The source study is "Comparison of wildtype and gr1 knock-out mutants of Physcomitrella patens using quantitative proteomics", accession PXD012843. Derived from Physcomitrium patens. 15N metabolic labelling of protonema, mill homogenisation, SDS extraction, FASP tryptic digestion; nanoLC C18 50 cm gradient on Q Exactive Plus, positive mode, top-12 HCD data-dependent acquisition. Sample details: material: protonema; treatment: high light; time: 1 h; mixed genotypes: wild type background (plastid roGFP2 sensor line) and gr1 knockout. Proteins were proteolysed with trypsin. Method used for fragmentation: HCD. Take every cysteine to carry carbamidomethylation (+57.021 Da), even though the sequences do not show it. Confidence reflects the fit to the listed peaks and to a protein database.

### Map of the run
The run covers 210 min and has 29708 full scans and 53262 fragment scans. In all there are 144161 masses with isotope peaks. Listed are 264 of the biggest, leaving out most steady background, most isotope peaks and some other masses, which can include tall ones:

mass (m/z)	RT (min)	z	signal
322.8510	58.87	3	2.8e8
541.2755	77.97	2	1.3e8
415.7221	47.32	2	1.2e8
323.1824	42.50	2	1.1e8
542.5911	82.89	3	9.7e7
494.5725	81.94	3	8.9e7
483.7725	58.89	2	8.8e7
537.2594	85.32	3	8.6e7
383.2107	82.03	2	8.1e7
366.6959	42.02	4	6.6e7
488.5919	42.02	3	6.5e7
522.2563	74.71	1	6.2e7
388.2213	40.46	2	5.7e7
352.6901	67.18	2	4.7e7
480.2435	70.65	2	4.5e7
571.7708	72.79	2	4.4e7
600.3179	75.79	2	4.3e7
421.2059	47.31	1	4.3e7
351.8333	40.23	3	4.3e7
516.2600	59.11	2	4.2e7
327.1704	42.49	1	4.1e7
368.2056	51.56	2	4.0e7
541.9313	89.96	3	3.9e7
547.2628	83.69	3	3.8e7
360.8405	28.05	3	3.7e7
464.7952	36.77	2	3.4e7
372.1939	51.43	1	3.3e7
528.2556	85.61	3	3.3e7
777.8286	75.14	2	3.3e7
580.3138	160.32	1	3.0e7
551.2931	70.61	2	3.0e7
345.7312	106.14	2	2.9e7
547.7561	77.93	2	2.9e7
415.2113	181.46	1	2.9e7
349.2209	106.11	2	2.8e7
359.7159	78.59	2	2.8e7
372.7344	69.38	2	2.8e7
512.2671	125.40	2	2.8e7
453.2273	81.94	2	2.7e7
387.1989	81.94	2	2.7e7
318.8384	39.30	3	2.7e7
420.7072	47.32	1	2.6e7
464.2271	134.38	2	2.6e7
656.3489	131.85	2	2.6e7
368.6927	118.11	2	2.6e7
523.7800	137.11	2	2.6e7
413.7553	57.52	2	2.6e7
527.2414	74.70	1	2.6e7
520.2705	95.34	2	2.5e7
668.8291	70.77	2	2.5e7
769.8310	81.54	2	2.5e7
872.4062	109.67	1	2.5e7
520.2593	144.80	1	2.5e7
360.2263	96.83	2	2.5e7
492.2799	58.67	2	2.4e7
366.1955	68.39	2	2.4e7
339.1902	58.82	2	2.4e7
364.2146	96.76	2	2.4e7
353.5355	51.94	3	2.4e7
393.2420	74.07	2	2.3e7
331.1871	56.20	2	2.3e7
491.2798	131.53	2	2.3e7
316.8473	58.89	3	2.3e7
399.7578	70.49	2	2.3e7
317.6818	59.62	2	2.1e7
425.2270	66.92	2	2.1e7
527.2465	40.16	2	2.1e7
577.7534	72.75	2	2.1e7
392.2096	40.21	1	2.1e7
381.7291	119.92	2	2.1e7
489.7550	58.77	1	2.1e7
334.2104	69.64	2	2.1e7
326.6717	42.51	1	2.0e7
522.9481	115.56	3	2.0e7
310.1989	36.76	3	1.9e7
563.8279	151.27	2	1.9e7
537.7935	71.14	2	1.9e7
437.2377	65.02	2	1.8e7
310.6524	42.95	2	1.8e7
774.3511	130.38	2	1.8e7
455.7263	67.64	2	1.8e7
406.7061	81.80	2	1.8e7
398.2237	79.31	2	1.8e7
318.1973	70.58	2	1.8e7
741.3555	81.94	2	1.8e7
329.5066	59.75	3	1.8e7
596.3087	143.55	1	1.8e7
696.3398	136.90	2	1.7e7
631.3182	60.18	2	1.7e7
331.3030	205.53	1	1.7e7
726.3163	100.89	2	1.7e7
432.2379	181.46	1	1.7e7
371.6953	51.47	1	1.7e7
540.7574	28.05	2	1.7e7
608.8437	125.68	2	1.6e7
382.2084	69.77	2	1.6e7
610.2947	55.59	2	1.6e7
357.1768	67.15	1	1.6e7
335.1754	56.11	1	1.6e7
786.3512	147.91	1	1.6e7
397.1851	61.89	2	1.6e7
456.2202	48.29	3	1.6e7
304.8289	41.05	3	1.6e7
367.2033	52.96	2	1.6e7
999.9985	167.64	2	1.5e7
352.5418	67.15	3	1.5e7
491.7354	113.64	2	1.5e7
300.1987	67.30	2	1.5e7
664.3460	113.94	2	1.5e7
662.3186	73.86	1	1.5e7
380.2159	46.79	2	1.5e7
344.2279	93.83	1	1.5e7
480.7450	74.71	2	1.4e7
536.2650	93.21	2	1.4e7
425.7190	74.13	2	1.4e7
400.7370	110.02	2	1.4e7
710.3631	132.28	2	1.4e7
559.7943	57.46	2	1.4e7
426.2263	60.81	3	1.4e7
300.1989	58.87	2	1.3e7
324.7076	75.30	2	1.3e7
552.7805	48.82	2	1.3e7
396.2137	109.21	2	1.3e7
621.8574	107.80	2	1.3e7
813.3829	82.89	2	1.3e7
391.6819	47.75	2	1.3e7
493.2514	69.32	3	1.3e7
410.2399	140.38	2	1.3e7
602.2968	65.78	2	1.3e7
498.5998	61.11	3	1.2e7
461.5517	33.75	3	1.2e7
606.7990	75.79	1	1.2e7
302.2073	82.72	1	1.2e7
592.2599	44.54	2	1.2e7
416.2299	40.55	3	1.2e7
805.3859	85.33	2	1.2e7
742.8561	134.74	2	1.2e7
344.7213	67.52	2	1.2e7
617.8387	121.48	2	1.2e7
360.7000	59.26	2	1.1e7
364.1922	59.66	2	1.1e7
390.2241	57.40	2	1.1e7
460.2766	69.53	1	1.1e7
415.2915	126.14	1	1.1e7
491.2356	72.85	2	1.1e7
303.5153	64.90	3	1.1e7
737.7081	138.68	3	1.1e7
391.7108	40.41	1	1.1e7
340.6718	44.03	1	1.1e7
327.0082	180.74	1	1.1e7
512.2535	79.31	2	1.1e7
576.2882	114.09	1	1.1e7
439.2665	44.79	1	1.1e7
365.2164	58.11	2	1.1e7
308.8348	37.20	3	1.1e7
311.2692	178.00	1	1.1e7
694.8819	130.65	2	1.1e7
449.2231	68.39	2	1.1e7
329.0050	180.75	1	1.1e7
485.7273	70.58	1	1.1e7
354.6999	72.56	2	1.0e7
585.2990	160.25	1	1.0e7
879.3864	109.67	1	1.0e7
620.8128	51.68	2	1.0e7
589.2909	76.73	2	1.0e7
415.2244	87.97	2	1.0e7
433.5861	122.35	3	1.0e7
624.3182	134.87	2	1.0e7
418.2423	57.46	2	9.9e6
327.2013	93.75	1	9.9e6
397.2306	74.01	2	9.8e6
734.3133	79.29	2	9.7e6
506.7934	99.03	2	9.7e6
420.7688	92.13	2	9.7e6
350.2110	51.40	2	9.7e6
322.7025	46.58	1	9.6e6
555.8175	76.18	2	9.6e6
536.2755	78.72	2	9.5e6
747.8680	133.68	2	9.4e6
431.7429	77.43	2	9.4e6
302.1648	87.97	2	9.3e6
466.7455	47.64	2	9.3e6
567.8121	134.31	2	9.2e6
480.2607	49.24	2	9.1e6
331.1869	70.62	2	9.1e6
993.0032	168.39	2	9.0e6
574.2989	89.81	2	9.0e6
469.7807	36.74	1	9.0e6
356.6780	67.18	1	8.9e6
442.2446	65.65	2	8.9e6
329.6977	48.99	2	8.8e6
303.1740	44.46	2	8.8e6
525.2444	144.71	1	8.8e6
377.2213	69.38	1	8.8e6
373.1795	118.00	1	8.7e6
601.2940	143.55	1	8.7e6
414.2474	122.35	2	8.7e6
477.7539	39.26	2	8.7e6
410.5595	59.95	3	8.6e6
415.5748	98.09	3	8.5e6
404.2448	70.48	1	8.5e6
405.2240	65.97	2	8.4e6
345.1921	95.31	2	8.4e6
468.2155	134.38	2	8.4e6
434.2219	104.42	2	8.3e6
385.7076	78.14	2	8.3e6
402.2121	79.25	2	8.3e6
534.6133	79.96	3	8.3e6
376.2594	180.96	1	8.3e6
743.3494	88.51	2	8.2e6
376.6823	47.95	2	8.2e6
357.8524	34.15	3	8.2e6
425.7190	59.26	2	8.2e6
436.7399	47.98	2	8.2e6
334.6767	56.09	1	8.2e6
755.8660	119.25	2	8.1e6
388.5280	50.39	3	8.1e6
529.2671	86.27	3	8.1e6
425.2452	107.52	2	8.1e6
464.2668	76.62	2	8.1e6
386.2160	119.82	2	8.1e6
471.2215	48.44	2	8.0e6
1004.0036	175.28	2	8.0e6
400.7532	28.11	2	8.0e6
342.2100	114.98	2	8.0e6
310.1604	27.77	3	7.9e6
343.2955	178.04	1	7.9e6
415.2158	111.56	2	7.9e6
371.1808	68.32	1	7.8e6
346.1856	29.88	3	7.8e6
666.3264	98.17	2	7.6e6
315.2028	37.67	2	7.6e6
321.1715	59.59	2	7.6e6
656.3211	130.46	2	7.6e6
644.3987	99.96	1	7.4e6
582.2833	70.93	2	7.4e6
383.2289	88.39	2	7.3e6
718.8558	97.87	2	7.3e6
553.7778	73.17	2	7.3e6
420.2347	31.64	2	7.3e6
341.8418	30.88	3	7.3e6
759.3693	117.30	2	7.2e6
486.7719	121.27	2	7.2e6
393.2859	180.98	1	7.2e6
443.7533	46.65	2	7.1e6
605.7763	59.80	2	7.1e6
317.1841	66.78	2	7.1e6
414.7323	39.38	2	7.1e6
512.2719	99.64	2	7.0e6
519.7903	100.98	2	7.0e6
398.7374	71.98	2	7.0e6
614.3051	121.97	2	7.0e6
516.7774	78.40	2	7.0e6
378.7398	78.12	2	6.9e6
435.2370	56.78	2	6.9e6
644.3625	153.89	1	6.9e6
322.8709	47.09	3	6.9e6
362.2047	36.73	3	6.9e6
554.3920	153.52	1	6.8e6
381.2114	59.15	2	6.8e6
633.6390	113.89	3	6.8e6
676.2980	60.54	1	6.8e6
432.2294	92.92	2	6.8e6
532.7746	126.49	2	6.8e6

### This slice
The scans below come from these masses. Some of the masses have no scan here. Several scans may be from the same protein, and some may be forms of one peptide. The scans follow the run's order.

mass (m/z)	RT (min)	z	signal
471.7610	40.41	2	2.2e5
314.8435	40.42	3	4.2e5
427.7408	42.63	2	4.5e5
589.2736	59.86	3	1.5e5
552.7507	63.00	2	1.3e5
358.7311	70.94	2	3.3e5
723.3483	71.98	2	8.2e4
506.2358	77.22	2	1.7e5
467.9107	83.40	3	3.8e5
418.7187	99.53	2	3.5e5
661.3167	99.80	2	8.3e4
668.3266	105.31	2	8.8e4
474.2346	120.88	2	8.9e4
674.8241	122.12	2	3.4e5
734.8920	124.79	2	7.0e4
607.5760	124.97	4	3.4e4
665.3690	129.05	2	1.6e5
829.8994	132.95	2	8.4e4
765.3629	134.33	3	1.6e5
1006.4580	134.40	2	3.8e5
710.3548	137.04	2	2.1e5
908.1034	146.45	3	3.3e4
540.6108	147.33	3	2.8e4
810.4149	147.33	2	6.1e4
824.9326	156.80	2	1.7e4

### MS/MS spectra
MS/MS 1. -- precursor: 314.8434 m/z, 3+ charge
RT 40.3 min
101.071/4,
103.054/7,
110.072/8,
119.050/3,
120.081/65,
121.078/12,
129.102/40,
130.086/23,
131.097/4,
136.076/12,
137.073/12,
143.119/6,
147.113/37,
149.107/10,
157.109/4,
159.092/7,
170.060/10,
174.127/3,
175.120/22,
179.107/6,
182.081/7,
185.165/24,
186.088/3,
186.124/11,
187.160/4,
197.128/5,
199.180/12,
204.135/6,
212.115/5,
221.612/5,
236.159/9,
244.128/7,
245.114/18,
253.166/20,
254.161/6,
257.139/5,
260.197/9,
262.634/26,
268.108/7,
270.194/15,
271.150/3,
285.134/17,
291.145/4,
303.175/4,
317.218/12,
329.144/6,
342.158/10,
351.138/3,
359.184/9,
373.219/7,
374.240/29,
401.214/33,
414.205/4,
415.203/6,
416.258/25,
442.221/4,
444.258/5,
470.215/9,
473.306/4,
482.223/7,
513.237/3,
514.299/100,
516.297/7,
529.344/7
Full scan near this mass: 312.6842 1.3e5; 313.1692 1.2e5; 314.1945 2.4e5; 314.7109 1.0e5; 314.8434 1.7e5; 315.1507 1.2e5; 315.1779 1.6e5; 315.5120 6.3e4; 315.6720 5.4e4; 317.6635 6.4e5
Fragment annotation:
imm F	120.08
y1-H2O+	129.10
y1+	147.11
y4+	374.24
y1-NH3+	130.09
b2+	285.13
y3+	317.22
b3+	342.16
b4+	470.22
y2+	260.20
imm H	110.07
a2+	257.14
a4+	442.22
imm Q	101.07
y5+	473.31
Suggested sequence: FHGQVGGLK
Estimated confidence: firm, 99%
Not ruled out: -
Source protein: a variant or close relative of fructokinase (LOC112278449, A0A7I4CW46)

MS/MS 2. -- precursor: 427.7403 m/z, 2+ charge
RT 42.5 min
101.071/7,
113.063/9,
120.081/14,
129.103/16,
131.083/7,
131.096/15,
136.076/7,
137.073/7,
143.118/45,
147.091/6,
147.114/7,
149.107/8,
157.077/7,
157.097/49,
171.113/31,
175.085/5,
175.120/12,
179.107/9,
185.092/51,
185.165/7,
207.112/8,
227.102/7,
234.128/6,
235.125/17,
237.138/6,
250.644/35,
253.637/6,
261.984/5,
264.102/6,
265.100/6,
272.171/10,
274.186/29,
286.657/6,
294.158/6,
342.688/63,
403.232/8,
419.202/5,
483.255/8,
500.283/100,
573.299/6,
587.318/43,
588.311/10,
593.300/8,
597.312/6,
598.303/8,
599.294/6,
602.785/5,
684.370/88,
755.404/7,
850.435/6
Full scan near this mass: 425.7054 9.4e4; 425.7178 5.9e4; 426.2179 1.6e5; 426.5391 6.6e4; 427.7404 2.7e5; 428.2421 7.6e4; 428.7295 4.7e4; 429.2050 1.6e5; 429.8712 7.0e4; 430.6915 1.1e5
Fragment annotation:
y4+	500.28
y6+	684.37
y6++	342.69
int PS	185.09
int PS-CO	157.10
a2+	143.12
y5+	587.32
y4++	250.64
b2+	171.11
y2+	274.19
y1+	175.12
y3+	403.23
y4-NH3+	483.26
int PE	227.10
y7+	755.40
y5++	294.16
Suggested sequence: VAPSPEVR
Estimated confidence: firm, 99%
Not ruled out: -
Source protein: Peptidase M6-like domain-containing protein (LOC112292752, A9TDY7)

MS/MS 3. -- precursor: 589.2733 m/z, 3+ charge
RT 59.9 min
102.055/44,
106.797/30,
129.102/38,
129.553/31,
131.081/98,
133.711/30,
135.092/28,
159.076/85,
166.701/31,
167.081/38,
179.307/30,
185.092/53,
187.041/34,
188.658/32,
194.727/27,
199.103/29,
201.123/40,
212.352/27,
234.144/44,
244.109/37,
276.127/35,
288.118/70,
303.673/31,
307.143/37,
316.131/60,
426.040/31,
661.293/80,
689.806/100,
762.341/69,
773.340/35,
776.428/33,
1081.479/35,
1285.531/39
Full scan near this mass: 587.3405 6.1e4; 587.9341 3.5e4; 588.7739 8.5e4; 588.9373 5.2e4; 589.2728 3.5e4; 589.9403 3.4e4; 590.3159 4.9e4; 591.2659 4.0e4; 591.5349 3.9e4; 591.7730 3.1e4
Fragment annotation:
y13++	689.81
a2+	131.08
b2+	159.08
b3+	288.12
imm E	102.06
y2+	234.14
y1-H2O+	129.10
y10+	1081.48
Suggested sequence: SAEVPAEASMKDGEESK selected as M+1
Estimated confidence: good, 90%
Not ruled out: -
Source protein: MBD domain-containing protein (PHYPA_013491, A0A2K1JXW3)

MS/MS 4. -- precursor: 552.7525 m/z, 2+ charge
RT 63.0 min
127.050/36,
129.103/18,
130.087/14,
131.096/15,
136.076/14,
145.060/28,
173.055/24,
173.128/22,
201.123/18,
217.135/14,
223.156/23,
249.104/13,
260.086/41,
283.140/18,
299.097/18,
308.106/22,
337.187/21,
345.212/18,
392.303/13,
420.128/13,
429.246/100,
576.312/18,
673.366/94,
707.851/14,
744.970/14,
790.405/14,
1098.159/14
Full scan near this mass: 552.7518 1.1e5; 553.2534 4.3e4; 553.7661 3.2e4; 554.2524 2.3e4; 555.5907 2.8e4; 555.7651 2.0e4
Fragment annotation:
y4+	429.25
y6+	673.37
b3+	260.09
a2+	145.06
b2+	173.06
y6++	337.19
b4-H2O+	299.10
int PGQ	283.14
y1-H2O+	129.10
y5+	576.31
y1-NH3+	130.09
Suggested sequence: GDSGDPFPGQK
Estimated confidence: firm, 99%
Not ruled out: -
Source protein: Peptidase M6-like domain-containing protein (LOC112292752, A9TDY7)

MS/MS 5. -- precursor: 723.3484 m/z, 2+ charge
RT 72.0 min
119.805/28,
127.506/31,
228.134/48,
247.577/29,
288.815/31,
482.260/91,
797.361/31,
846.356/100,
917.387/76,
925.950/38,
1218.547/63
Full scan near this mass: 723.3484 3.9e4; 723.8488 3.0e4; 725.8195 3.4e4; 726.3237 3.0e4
Fragment annotation:
y8+	846.36
y9+	917.39
y12+	1218.55
b2+	228.13
Suggested sequence: INSTLAGDDDTPAR
Estimated confidence: tentative, 60%
Not ruled out: -
Source protein: DUF1995 domain-containing protein (LOC112283317, A0A2K1L9G0), if the peptide is right

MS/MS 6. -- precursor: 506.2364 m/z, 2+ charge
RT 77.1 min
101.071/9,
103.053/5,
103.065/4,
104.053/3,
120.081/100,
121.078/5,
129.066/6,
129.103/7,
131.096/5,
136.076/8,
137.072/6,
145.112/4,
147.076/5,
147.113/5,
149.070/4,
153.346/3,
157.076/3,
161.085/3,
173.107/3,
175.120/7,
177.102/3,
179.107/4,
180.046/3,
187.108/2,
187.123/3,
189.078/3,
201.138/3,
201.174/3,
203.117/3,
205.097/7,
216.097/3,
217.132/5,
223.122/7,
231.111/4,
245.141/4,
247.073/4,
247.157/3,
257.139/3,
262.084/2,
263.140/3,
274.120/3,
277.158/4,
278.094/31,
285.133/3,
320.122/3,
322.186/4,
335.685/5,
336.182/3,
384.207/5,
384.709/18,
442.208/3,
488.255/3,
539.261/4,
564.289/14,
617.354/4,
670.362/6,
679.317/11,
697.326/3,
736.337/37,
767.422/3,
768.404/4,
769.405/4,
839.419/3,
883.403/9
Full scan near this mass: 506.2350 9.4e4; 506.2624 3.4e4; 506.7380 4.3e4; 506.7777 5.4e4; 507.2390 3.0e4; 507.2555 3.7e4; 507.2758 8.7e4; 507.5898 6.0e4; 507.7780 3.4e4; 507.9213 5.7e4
Fragment annotation:
imm F	120.08
y6+	736.34
y4+	564.29
y5+	679.32
a2+	101.07
y7+	883.40
y1+	175.12
int FG	205.10
b2+	129.07
y2+	322.19
y7++	442.21
int FGD	320.12
int FG-CO	177.10
Suggested sequence: GAFGDNQFR
Estimated confidence: firm, 99%
Not ruled out: -
Source protein: Starch synthase, chloroplastic/amyloplastic (LOC112289745, A0A2K1JP87)

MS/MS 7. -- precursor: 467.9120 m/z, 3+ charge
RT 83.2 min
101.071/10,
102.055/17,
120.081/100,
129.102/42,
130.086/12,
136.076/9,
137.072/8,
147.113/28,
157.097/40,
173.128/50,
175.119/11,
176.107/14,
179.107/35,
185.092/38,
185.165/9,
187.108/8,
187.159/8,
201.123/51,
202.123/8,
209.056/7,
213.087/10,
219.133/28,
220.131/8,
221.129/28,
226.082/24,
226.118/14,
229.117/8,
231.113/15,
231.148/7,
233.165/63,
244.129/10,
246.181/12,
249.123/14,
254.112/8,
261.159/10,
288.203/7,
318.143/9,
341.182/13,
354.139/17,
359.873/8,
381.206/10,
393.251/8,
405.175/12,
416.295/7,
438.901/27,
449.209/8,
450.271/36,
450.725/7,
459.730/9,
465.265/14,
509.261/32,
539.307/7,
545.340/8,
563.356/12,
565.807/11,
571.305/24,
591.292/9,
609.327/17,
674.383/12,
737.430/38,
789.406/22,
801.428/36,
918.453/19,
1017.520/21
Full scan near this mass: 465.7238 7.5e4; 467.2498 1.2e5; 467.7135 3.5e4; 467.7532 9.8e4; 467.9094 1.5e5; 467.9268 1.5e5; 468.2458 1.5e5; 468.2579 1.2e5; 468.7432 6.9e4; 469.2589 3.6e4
Fragment annotation:
a2+	157.10
b2+	185.09
y8++	509.26
y11+++	438.90
y6+	789.41
y8+	1017.52
y7+	918.45
y10++	609.33
imm E	102.06
y5+	674.38
y9++	565.81
y1+	175.12
a3+	244.13
y7++	459.73
b3-H2O+	254.11
y4+	545.34
y3+	416.30
y7-H2O++	450.73
y2+	288.20
Suggested sequence: SPSIVEDEEKLR
Estimated confidence: firm, 99%
Not ruled out: -
Source protein: a variant or close relative of fructokinase (LOC112278449, A0A7I4CW46)

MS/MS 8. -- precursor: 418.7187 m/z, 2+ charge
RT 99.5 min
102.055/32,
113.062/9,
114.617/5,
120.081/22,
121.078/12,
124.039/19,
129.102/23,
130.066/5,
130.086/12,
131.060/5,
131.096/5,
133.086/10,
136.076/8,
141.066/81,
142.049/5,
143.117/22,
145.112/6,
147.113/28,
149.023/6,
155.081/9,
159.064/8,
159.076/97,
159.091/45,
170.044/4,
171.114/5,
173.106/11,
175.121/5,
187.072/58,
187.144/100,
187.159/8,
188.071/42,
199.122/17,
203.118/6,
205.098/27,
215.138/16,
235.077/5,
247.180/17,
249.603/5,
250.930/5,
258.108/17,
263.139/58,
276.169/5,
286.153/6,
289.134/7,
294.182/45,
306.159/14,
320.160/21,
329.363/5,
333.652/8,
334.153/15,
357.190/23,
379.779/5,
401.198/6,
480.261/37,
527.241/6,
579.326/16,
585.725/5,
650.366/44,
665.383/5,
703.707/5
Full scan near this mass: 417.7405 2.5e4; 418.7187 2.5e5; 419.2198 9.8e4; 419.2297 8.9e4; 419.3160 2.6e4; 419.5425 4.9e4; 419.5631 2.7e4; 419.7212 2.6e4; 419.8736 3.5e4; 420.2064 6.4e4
Fragment annotation: no assignments
Suggested sequence: no peptide assigned

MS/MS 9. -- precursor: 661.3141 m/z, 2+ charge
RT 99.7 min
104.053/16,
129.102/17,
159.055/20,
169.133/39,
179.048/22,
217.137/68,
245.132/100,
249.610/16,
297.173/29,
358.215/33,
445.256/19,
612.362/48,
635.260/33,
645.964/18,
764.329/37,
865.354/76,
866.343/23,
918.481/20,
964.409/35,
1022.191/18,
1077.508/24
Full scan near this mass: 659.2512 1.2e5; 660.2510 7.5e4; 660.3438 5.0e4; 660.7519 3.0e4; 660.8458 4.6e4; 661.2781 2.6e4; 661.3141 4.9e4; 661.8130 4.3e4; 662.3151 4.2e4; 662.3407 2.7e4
Fragment annotation:
b2+	245.13
y8+	865.35
a2+	217.14
y9+	964.41
y6+	635.26
b3+	358.22
y10+	1077.51
imm M	104.05
Suggested sequence: LMLVTEGGEGCR
Estimated confidence: good, 90%
Not ruled out: -
Source protein: fructokinase (LOC112278449, A0A7I4CW46)

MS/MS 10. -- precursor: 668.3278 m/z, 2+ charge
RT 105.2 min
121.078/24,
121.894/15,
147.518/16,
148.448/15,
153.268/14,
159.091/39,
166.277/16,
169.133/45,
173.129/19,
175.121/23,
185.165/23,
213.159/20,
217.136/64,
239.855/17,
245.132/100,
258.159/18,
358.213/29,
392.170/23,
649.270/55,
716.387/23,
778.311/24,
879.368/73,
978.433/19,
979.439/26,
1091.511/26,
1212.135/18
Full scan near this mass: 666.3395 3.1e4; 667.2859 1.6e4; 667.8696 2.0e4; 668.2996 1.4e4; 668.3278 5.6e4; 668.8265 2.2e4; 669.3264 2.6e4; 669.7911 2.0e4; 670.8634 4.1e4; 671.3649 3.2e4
Fragment annotation:
b2+	245.13
y8+	879.37
a2+	217.14
y6+	649.27
b3+	358.21
y10+	1091.51
y7+	778.31
y1+	175.12
y3+	392.17
int LV-CO	185.17
int LV	213.16
y9+	978.43
Suggested sequence: LMLVTEGAEGCR
Estimated confidence: firm, 99%
Not ruled out: -
Source protein: a variant or close relative of fructokinase (LOC112278449, A0A7I4CW46)

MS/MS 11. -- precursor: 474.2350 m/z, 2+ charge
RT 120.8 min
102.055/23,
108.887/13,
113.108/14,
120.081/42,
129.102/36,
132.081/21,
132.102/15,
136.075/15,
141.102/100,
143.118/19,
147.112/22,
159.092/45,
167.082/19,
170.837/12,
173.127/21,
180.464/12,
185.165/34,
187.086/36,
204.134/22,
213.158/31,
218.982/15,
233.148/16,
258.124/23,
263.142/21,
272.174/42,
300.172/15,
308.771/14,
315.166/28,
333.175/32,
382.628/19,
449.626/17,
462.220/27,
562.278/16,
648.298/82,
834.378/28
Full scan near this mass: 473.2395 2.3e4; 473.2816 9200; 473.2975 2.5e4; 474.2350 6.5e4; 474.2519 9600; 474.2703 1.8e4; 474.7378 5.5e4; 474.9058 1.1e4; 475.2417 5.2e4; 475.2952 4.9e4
Fragment annotation:
y5+	648.30
imm W	159.09
a2+	272.17
y1-H2O+	129.10
y3+	333.18
y6+	834.38
y3-H2O+	315.17
y4+	462.22
imm E	102.06
y1+	147.11
y2+	204.13
b2+	300.17
Suggested sequence: LWWEEGK
Estimated confidence: firm, 99%
Not ruled out: -
Source protein: Large ribosomal subunit protein bL28c (LOC112283500, A9SGN8)

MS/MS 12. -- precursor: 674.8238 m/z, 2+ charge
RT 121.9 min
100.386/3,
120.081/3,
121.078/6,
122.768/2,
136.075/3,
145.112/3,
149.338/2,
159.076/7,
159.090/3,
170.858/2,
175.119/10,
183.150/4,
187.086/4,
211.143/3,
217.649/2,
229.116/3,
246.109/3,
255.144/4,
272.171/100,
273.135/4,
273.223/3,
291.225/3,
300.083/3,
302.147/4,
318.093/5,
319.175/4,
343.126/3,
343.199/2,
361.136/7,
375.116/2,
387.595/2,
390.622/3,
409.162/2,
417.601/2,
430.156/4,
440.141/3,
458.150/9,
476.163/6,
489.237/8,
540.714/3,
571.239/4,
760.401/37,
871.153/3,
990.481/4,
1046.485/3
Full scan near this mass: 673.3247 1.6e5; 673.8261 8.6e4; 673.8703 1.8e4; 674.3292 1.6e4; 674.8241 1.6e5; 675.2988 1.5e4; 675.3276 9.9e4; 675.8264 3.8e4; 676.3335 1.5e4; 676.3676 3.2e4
Fragment annotation:
y2+	272.17
y6+	760.40
y1+	175.12
b5-H2O+	458.15
int PLYD	489.24
b4+	361.14
b2+	159.08
b5+	476.16
int SDD	318.09
int LP-CO	183.15
b6-H2O+	571.24
y2-NH3+	255.14
b3+	246.11
b4-H2O+	343.13
imm Y	136.08
int LP	211.14
int DL	229.12
int SDD-H2O	300.08
int GSDD	375.12
Suggested sequence: TGSDDLPLYDPR
Estimated confidence: firm, 99%
Not ruled out: -
Source protein: Purple acid phosphatase (LOC112275952, A0A7I4FFY1)

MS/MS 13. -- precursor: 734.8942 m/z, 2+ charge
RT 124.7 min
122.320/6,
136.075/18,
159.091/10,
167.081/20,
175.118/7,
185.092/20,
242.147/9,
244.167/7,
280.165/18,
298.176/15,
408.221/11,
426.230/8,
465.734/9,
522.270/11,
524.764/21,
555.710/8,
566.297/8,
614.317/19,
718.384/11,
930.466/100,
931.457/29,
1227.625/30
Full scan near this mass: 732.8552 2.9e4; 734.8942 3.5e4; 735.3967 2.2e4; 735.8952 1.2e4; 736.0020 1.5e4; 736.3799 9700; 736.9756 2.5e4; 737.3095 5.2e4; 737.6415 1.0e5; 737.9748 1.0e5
Fragment annotation:
y8+	930.47
y11+	1227.63
int PS-H2O	167.08
int PS	185.09
y11++	614.32
int IPS-H2O	280.17
int IPS	298.18
y9++	522.27
y6+	718.38
b5-H2O+	408.22
y8++	465.73
b3+	242.15
b5+	426.23
y1+	175.12
Suggested sequence: GAIPSLPDQNTISR
Estimated confidence: good, 90%
Not ruled out: -
Source protein: fructokinase (LOC112278449, A0A7I4CW46)

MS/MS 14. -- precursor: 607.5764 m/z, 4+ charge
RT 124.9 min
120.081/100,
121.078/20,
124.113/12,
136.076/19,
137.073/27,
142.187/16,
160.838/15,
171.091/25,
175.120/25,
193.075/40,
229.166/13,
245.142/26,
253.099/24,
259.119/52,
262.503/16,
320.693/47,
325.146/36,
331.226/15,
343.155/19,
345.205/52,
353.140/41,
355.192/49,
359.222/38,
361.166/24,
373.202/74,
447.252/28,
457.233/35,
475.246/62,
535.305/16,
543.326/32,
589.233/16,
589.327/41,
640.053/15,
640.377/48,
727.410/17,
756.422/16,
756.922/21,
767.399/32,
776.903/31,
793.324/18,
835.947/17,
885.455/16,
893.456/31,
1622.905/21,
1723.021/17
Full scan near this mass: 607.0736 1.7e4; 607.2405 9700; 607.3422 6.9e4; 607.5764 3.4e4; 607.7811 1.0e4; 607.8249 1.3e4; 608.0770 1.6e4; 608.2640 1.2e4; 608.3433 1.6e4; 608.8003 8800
Fragment annotation:
imm F	120.08
y6+	640.38
y6++	320.69
y5+	543.33
b15-H2O++	767.40
b17++	893.46
y1+	175.12
y14++ isotope	756.92
y7+	727.41
y14++	756.42
Suggested sequence: RPAGFNDGVVRPPSTFSPGTPLR selected as M+2
Estimated confidence: tentative, 60%
Not ruled out: -
Source protein: Peptidase M6-like domain-containing protein (LOC112292752, A9TDY7), if the peptide is right

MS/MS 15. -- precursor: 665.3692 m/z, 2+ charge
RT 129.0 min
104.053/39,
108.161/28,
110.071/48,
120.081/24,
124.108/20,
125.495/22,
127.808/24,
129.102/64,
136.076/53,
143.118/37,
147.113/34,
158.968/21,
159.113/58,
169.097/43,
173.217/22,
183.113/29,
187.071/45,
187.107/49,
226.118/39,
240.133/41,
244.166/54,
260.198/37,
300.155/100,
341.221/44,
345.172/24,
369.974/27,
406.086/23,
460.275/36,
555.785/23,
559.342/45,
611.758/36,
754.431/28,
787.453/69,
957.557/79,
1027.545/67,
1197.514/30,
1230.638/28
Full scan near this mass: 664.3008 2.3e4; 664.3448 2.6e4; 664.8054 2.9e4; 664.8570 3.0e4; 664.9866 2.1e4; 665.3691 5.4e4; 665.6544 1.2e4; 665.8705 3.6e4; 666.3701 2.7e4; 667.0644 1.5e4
Fragment annotation:
int EGI	300.16
y9+	957.56
y7+	787.45
y1-H2O+	129.10
a2+	159.11
b2+	187.11
y5+	559.34
b2-H2O+	169.10
b3-H2O+	226.12
y2+	260.20
y4+	460.28
y1+	147.11
Suggested sequence: VSGEGIEVVAEIK
Estimated confidence: firm, 99%
Not ruled out: -
Source protein: MBD domain-containing protein (PHYPA_013491, A0A2K1JXW3)

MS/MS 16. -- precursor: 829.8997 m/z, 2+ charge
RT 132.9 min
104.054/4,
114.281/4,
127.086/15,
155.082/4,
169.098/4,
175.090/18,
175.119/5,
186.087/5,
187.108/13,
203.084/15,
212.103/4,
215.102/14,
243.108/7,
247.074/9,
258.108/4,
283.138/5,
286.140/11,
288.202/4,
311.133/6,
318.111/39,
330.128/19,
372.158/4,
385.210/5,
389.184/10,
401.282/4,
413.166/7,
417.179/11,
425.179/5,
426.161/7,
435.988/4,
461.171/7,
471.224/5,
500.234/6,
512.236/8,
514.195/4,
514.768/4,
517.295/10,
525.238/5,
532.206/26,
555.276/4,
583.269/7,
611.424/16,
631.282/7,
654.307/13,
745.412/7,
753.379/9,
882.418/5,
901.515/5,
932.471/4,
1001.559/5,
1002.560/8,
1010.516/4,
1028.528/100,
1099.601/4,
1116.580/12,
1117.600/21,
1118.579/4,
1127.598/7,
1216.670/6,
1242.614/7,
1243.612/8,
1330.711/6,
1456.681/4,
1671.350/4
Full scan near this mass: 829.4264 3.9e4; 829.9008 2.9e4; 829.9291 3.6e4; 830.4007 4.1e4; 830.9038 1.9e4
Fragment annotation:
y10+	1028.53
b3+	318.11
b5+	532.21
int DVD	330.13
a2+	175.09
int PG-CO	127.09
b2+	203.08
int DV	215.10
int DV-CO	187.11
b4+	417.18
y5+	517.30
a4+	389.18
int MD	247.07
y12+ isotope	1243.61
int PGEEV	512.24
y11+	1127.60
y12+	1242.61
int MDVD	461.17
int PGEE	413.17
b6+	631.28
y7+	745.41
int PGEEVA	583.27
y10-H2O+	1010.52
b5-H2O+	514.20
y10++	514.77
int PG	155.08
imm M	104.05
Suggested sequence: AMDVDVPGEEVAAVEK
Estimated confidence: good, 90%
Not ruled out: -
Source protein: MBD domain-containing protein (PHYPA_013491, A0A2K1JXW3)

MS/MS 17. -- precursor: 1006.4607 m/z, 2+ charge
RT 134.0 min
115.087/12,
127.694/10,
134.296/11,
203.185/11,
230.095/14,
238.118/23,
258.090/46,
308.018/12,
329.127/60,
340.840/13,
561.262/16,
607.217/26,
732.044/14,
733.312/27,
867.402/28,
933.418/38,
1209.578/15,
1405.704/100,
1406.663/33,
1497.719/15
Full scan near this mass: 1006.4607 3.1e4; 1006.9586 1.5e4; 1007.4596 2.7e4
Fragment annotation:
y14+	1405.70
int PCA	329.13
int PC	258.09
y10+	933.42
y17++	867.40
y8+	733.31
b5+	607.22
y6+	561.26
y12+	1209.58
int PC-CO	230.10
Suggested sequence: YDPCAPVYITVGDGGNGEK
Estimated confidence: good, 90%
Not ruled out: -
Source protein: Purple acid phosphatase (LOC112275952, A0A7I4FFY1)

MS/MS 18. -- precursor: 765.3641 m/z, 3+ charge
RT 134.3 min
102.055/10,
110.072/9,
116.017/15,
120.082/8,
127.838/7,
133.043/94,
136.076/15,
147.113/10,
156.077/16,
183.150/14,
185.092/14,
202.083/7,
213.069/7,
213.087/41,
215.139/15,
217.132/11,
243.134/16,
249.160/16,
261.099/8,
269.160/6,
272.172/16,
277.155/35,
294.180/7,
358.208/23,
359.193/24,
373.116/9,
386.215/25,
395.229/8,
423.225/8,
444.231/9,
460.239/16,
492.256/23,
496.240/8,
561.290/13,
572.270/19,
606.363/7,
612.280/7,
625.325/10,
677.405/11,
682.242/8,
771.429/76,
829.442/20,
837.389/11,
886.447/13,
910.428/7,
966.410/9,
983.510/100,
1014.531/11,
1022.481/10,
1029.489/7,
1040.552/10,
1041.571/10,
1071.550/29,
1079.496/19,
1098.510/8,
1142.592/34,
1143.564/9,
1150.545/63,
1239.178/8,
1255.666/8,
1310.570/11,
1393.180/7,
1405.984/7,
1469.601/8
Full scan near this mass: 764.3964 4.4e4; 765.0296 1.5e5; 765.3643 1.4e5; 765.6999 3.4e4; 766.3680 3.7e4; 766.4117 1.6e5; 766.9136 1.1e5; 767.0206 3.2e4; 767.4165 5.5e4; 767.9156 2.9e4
Fragment annotation:
y9+	983.51
imm C(cam)	133.04
y7+	771.43
b11+	1150.55
int PD	213.09
y7++	386.22
y3+	359.19
y9++	492.26
b10+	1079.50
y10++	572.27
y4+	460.24
b2+	243.13
a2+	215.14
int PD-CO	185.09
y5+	561.29
y8+	886.45
b6+	677.41
b12+	1310.57
y1+	147.11
imm E	102.06
b9+	1022.48
int CPD	373.12
imm H	110.07
int PDPL	423.23
b5+	606.36
Suggested sequence: LELIHADDDGACPDPLTTPDK selected as M+1
Estimated confidence: firm, 99%
Not ruled out: -
Source protein: Purple acid phosphatase (LOC112275952, A0A7I4FFY1)

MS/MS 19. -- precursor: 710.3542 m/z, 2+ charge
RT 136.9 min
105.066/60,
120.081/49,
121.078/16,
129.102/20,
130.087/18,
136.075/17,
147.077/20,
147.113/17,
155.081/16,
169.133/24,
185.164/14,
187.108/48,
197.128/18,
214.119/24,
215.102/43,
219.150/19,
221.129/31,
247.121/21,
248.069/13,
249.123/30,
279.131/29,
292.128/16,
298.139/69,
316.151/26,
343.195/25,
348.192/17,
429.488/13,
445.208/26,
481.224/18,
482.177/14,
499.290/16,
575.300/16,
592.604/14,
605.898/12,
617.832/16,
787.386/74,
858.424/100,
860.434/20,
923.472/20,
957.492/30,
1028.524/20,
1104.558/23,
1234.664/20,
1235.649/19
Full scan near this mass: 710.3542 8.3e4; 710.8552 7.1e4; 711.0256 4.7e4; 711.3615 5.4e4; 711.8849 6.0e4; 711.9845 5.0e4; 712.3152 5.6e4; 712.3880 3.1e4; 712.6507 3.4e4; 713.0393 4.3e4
Fragment annotation:
y8+	858.42
y7+	787.39
b3-H2O+	298.14
imm F	120.08
a2+	187.11
b2+	215.10
int TF-CO	221.13
y9+	957.49
int TF	249.12
b3+	316.15
b4-H2O+	445.21
y10+	1104.56
y1-H2O+	129.10
y1-NH3+	130.09
y1+	147.11
int VTF	348.19
y5+	575.30
Suggested sequence: DVTFVAPDGEEIK
Estimated confidence: firm, 99%
Not ruled out: -
Source protein: MBD domain-containing protein (PHYPA_013491, A0A2K1JXW3)

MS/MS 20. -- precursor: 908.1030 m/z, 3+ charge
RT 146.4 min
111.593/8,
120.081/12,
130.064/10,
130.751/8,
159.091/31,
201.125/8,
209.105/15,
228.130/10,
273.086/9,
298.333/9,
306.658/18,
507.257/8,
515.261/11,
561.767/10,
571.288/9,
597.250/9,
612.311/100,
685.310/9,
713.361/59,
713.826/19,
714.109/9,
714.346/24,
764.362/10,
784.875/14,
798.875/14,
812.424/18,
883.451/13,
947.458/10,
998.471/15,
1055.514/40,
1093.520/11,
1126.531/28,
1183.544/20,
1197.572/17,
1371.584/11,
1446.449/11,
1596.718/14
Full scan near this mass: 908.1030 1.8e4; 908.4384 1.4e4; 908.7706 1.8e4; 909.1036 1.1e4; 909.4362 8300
Fragment annotation:
y5+	612.31
y6+	713.36
y10+	1055.51
imm W	159.09
y11+	1126.53
b12+	1183.54
b14++	713.83
y7+	812.42
y5++	306.66
y12+	1197.57
b2+	209.11
y9+	998.47
b16+	1596.72
b16++	798.88
y8+	883.45
imm F	120.08
y4+	515.26
b13++	685.31
int LS	201.13
Suggested sequence: AHPGTLSAGDFEWGVAAGDAVTPPENR
Estimated confidence: firm, 99%
Not ruled out: -
Source protein: MBD domain-containing protein (PHYPA_013491, A0A2K1JXW3)

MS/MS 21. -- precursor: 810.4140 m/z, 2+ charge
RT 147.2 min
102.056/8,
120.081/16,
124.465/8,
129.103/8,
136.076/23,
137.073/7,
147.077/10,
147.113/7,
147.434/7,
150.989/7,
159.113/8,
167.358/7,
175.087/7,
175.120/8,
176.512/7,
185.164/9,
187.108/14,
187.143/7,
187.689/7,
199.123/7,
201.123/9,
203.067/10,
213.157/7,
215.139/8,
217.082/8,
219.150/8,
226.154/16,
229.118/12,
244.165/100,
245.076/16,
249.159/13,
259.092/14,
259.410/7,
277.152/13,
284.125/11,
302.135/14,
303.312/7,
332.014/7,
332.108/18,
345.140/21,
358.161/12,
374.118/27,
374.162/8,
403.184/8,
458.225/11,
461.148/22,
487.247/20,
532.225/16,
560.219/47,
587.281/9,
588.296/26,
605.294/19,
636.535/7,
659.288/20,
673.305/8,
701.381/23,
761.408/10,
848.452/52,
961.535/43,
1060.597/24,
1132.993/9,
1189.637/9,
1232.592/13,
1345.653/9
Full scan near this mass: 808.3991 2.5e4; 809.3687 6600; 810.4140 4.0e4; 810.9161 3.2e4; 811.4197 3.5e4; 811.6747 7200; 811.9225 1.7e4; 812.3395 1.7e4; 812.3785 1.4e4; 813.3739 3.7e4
Fragment annotation:
y2+	244.17
y8+	848.45
b5+	560.22
y9+	961.54
int DEE	374.12
y6+	588.30
y10+	1060.60
y7+	701.38
int SDEE	461.15
int TGAD	345.14
b6+	659.29
y5+	487.25
int SDE	332.11
imm F	120.08
int DE	245.08
a5+	532.23
y2-H2O+	226.15
b2+	187.11
b3+	302.14
int EE	259.09
int EV	229.12
int EEV	358.16
b3-H2O+	284.13
int SD	203.07
int EV-CO	201.12
y11+	1189.64
int VI-CO	185.16
a2+	159.11
int LT	215.14
imm E	102.06
y1-H2O+	129.10
int DE-CO	217.08
y1+	147.11
int LT-CO	187.14
int VI	213.16
Suggested sequence: VSDEEVIFLTGADPK
Estimated confidence: firm, 99%
Not ruled out: -
Source protein: fructokinase (LOC112278449, A0A7I4CW46)

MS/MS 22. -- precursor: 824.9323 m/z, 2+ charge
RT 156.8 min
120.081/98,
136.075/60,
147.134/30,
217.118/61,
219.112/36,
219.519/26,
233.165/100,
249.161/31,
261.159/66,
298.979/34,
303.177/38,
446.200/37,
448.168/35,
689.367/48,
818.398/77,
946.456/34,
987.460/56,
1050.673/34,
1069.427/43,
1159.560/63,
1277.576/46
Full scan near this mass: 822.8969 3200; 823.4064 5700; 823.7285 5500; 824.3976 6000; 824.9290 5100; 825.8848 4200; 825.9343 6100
Fragment annotation:
a2+	233.17
imm F	120.08
y7+	818.40
b2+	261.16
y2+	303.18
y8+	946.46
Suggested sequence: LFLDTLQETVGEQR
Estimated confidence: good, 90%
Not ruled out: -
Source protein: DUF1995 domain-containing protein (LOC112283317, A0A2K1L9G0)

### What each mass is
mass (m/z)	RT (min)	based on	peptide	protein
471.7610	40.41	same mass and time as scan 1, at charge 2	FHGQVGGLK	a variant or close relative of fructokinase (A0A7I4CW46)
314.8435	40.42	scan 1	FHGQVGGLK	a variant or close relative of fructokinase (A0A7I4CW46)
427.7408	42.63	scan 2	VAPSPEVR	Peptidase M6-like domain-containing protein (A9TDY7)
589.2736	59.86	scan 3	SAEVPAEASMKDGEESK selected as M+1	MBD domain-containing protein (A0A2K1JXW3)
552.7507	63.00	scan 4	GDSGDPFPGQK	Peptidase M6-like domain-containing protein (A9TDY7)
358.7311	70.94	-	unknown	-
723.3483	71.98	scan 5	INSTLAGDDDTPAR (uncertain)	DUF1995 domain-containing protein (A0A2K1L9G0), if the peptide is right
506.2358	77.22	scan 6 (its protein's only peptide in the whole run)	GAFGDNQFR	Starch synthase, chloroplastic/amyloplastic (A0A2K1JP87) (rests on one peptide)
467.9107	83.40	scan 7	SPSIVEDEEKLR	a variant or close relative of fructokinase (A0A7I4CW46)
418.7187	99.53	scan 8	unknown	-
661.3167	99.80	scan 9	LMLVTEGGEGCR	fructokinase (A0A7I4CW46)
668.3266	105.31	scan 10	LMLVTEGAEGCR	a variant or close relative of fructokinase (A0A7I4CW46)
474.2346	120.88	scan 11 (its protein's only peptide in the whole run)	LWWEEGK	Large ribosomal subunit protein bL28c (A9SGN8) (rests on one peptide)
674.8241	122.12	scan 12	TGSDDLPLYDPR	Purple acid phosphatase (A0A7I4FFY1)
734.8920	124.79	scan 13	GAIPSLPDQNTISR	fructokinase (A0A7I4CW46)
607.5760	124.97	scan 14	RPAGFNDGVVRPPSTFSPGTPLR selected as M+2 (uncertain)	Peptidase M6-like domain-containing protein (A9TDY7), if the peptide is right
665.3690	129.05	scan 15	VSGEGIEVVAEIK	MBD domain-containing protein (A0A2K1JXW3)
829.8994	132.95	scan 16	AMDVDVPGEEVAAVEK	MBD domain-containing protein (A0A2K1JXW3)
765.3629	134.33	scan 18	LELIHADDDGACPDPLTTPDK selected as M+1	Purple acid phosphatase (A0A7I4FFY1)
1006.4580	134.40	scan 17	YDPCAPVYITVGDGGNGEK	Purple acid phosphatase (A0A7I4FFY1)
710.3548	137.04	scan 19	DVTFVAPDGEEIK	MBD domain-containing protein (A0A2K1JXW3)
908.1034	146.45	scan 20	AHPGTLSAGDFEWGVAAGDAVTPPENR	MBD domain-containing protein (A0A2K1JXW3)
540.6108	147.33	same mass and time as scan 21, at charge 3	VSDEEVIFLTGADPK	fructokinase (A0A7I4CW46)
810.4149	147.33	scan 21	VSDEEVIFLTGADPK	fructokinase (A0A7I4CW46)
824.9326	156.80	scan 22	LFLDTLQETVGEQR	DUF1995 domain-containing protein (A0A2K1L9G0)

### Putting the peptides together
- Scans 1, 7, 9, 10, 13 and 21: 6 peptides of fructokinase (LOC112278449, A0A7I4CW46) or of its close relatives.
- Scans 2 and 4: 2 peptides of Peptidase M6-like domain-containing protein (LOC112292752, A9TDY7). These scans cover residues 16-23 and 402-412 of its 471 residues. Scan 14 may belong here too.
- Scans 3, 15, 16, 19 and 20: 5 peptides of MBD domain-containing protein (PHYPA_013491, A0A2K1JXW3). These scans cover residues 207-219, 230-256, 268-280, 335-350 and 378-394 of its 452 residues.
- Scans 12, 17 and 18: 3 peptides of Purple acid phosphatase (LOC112275952, A0A7I4FFY1). These scans cover residues 120-131 and 488-527 of its 624 residues.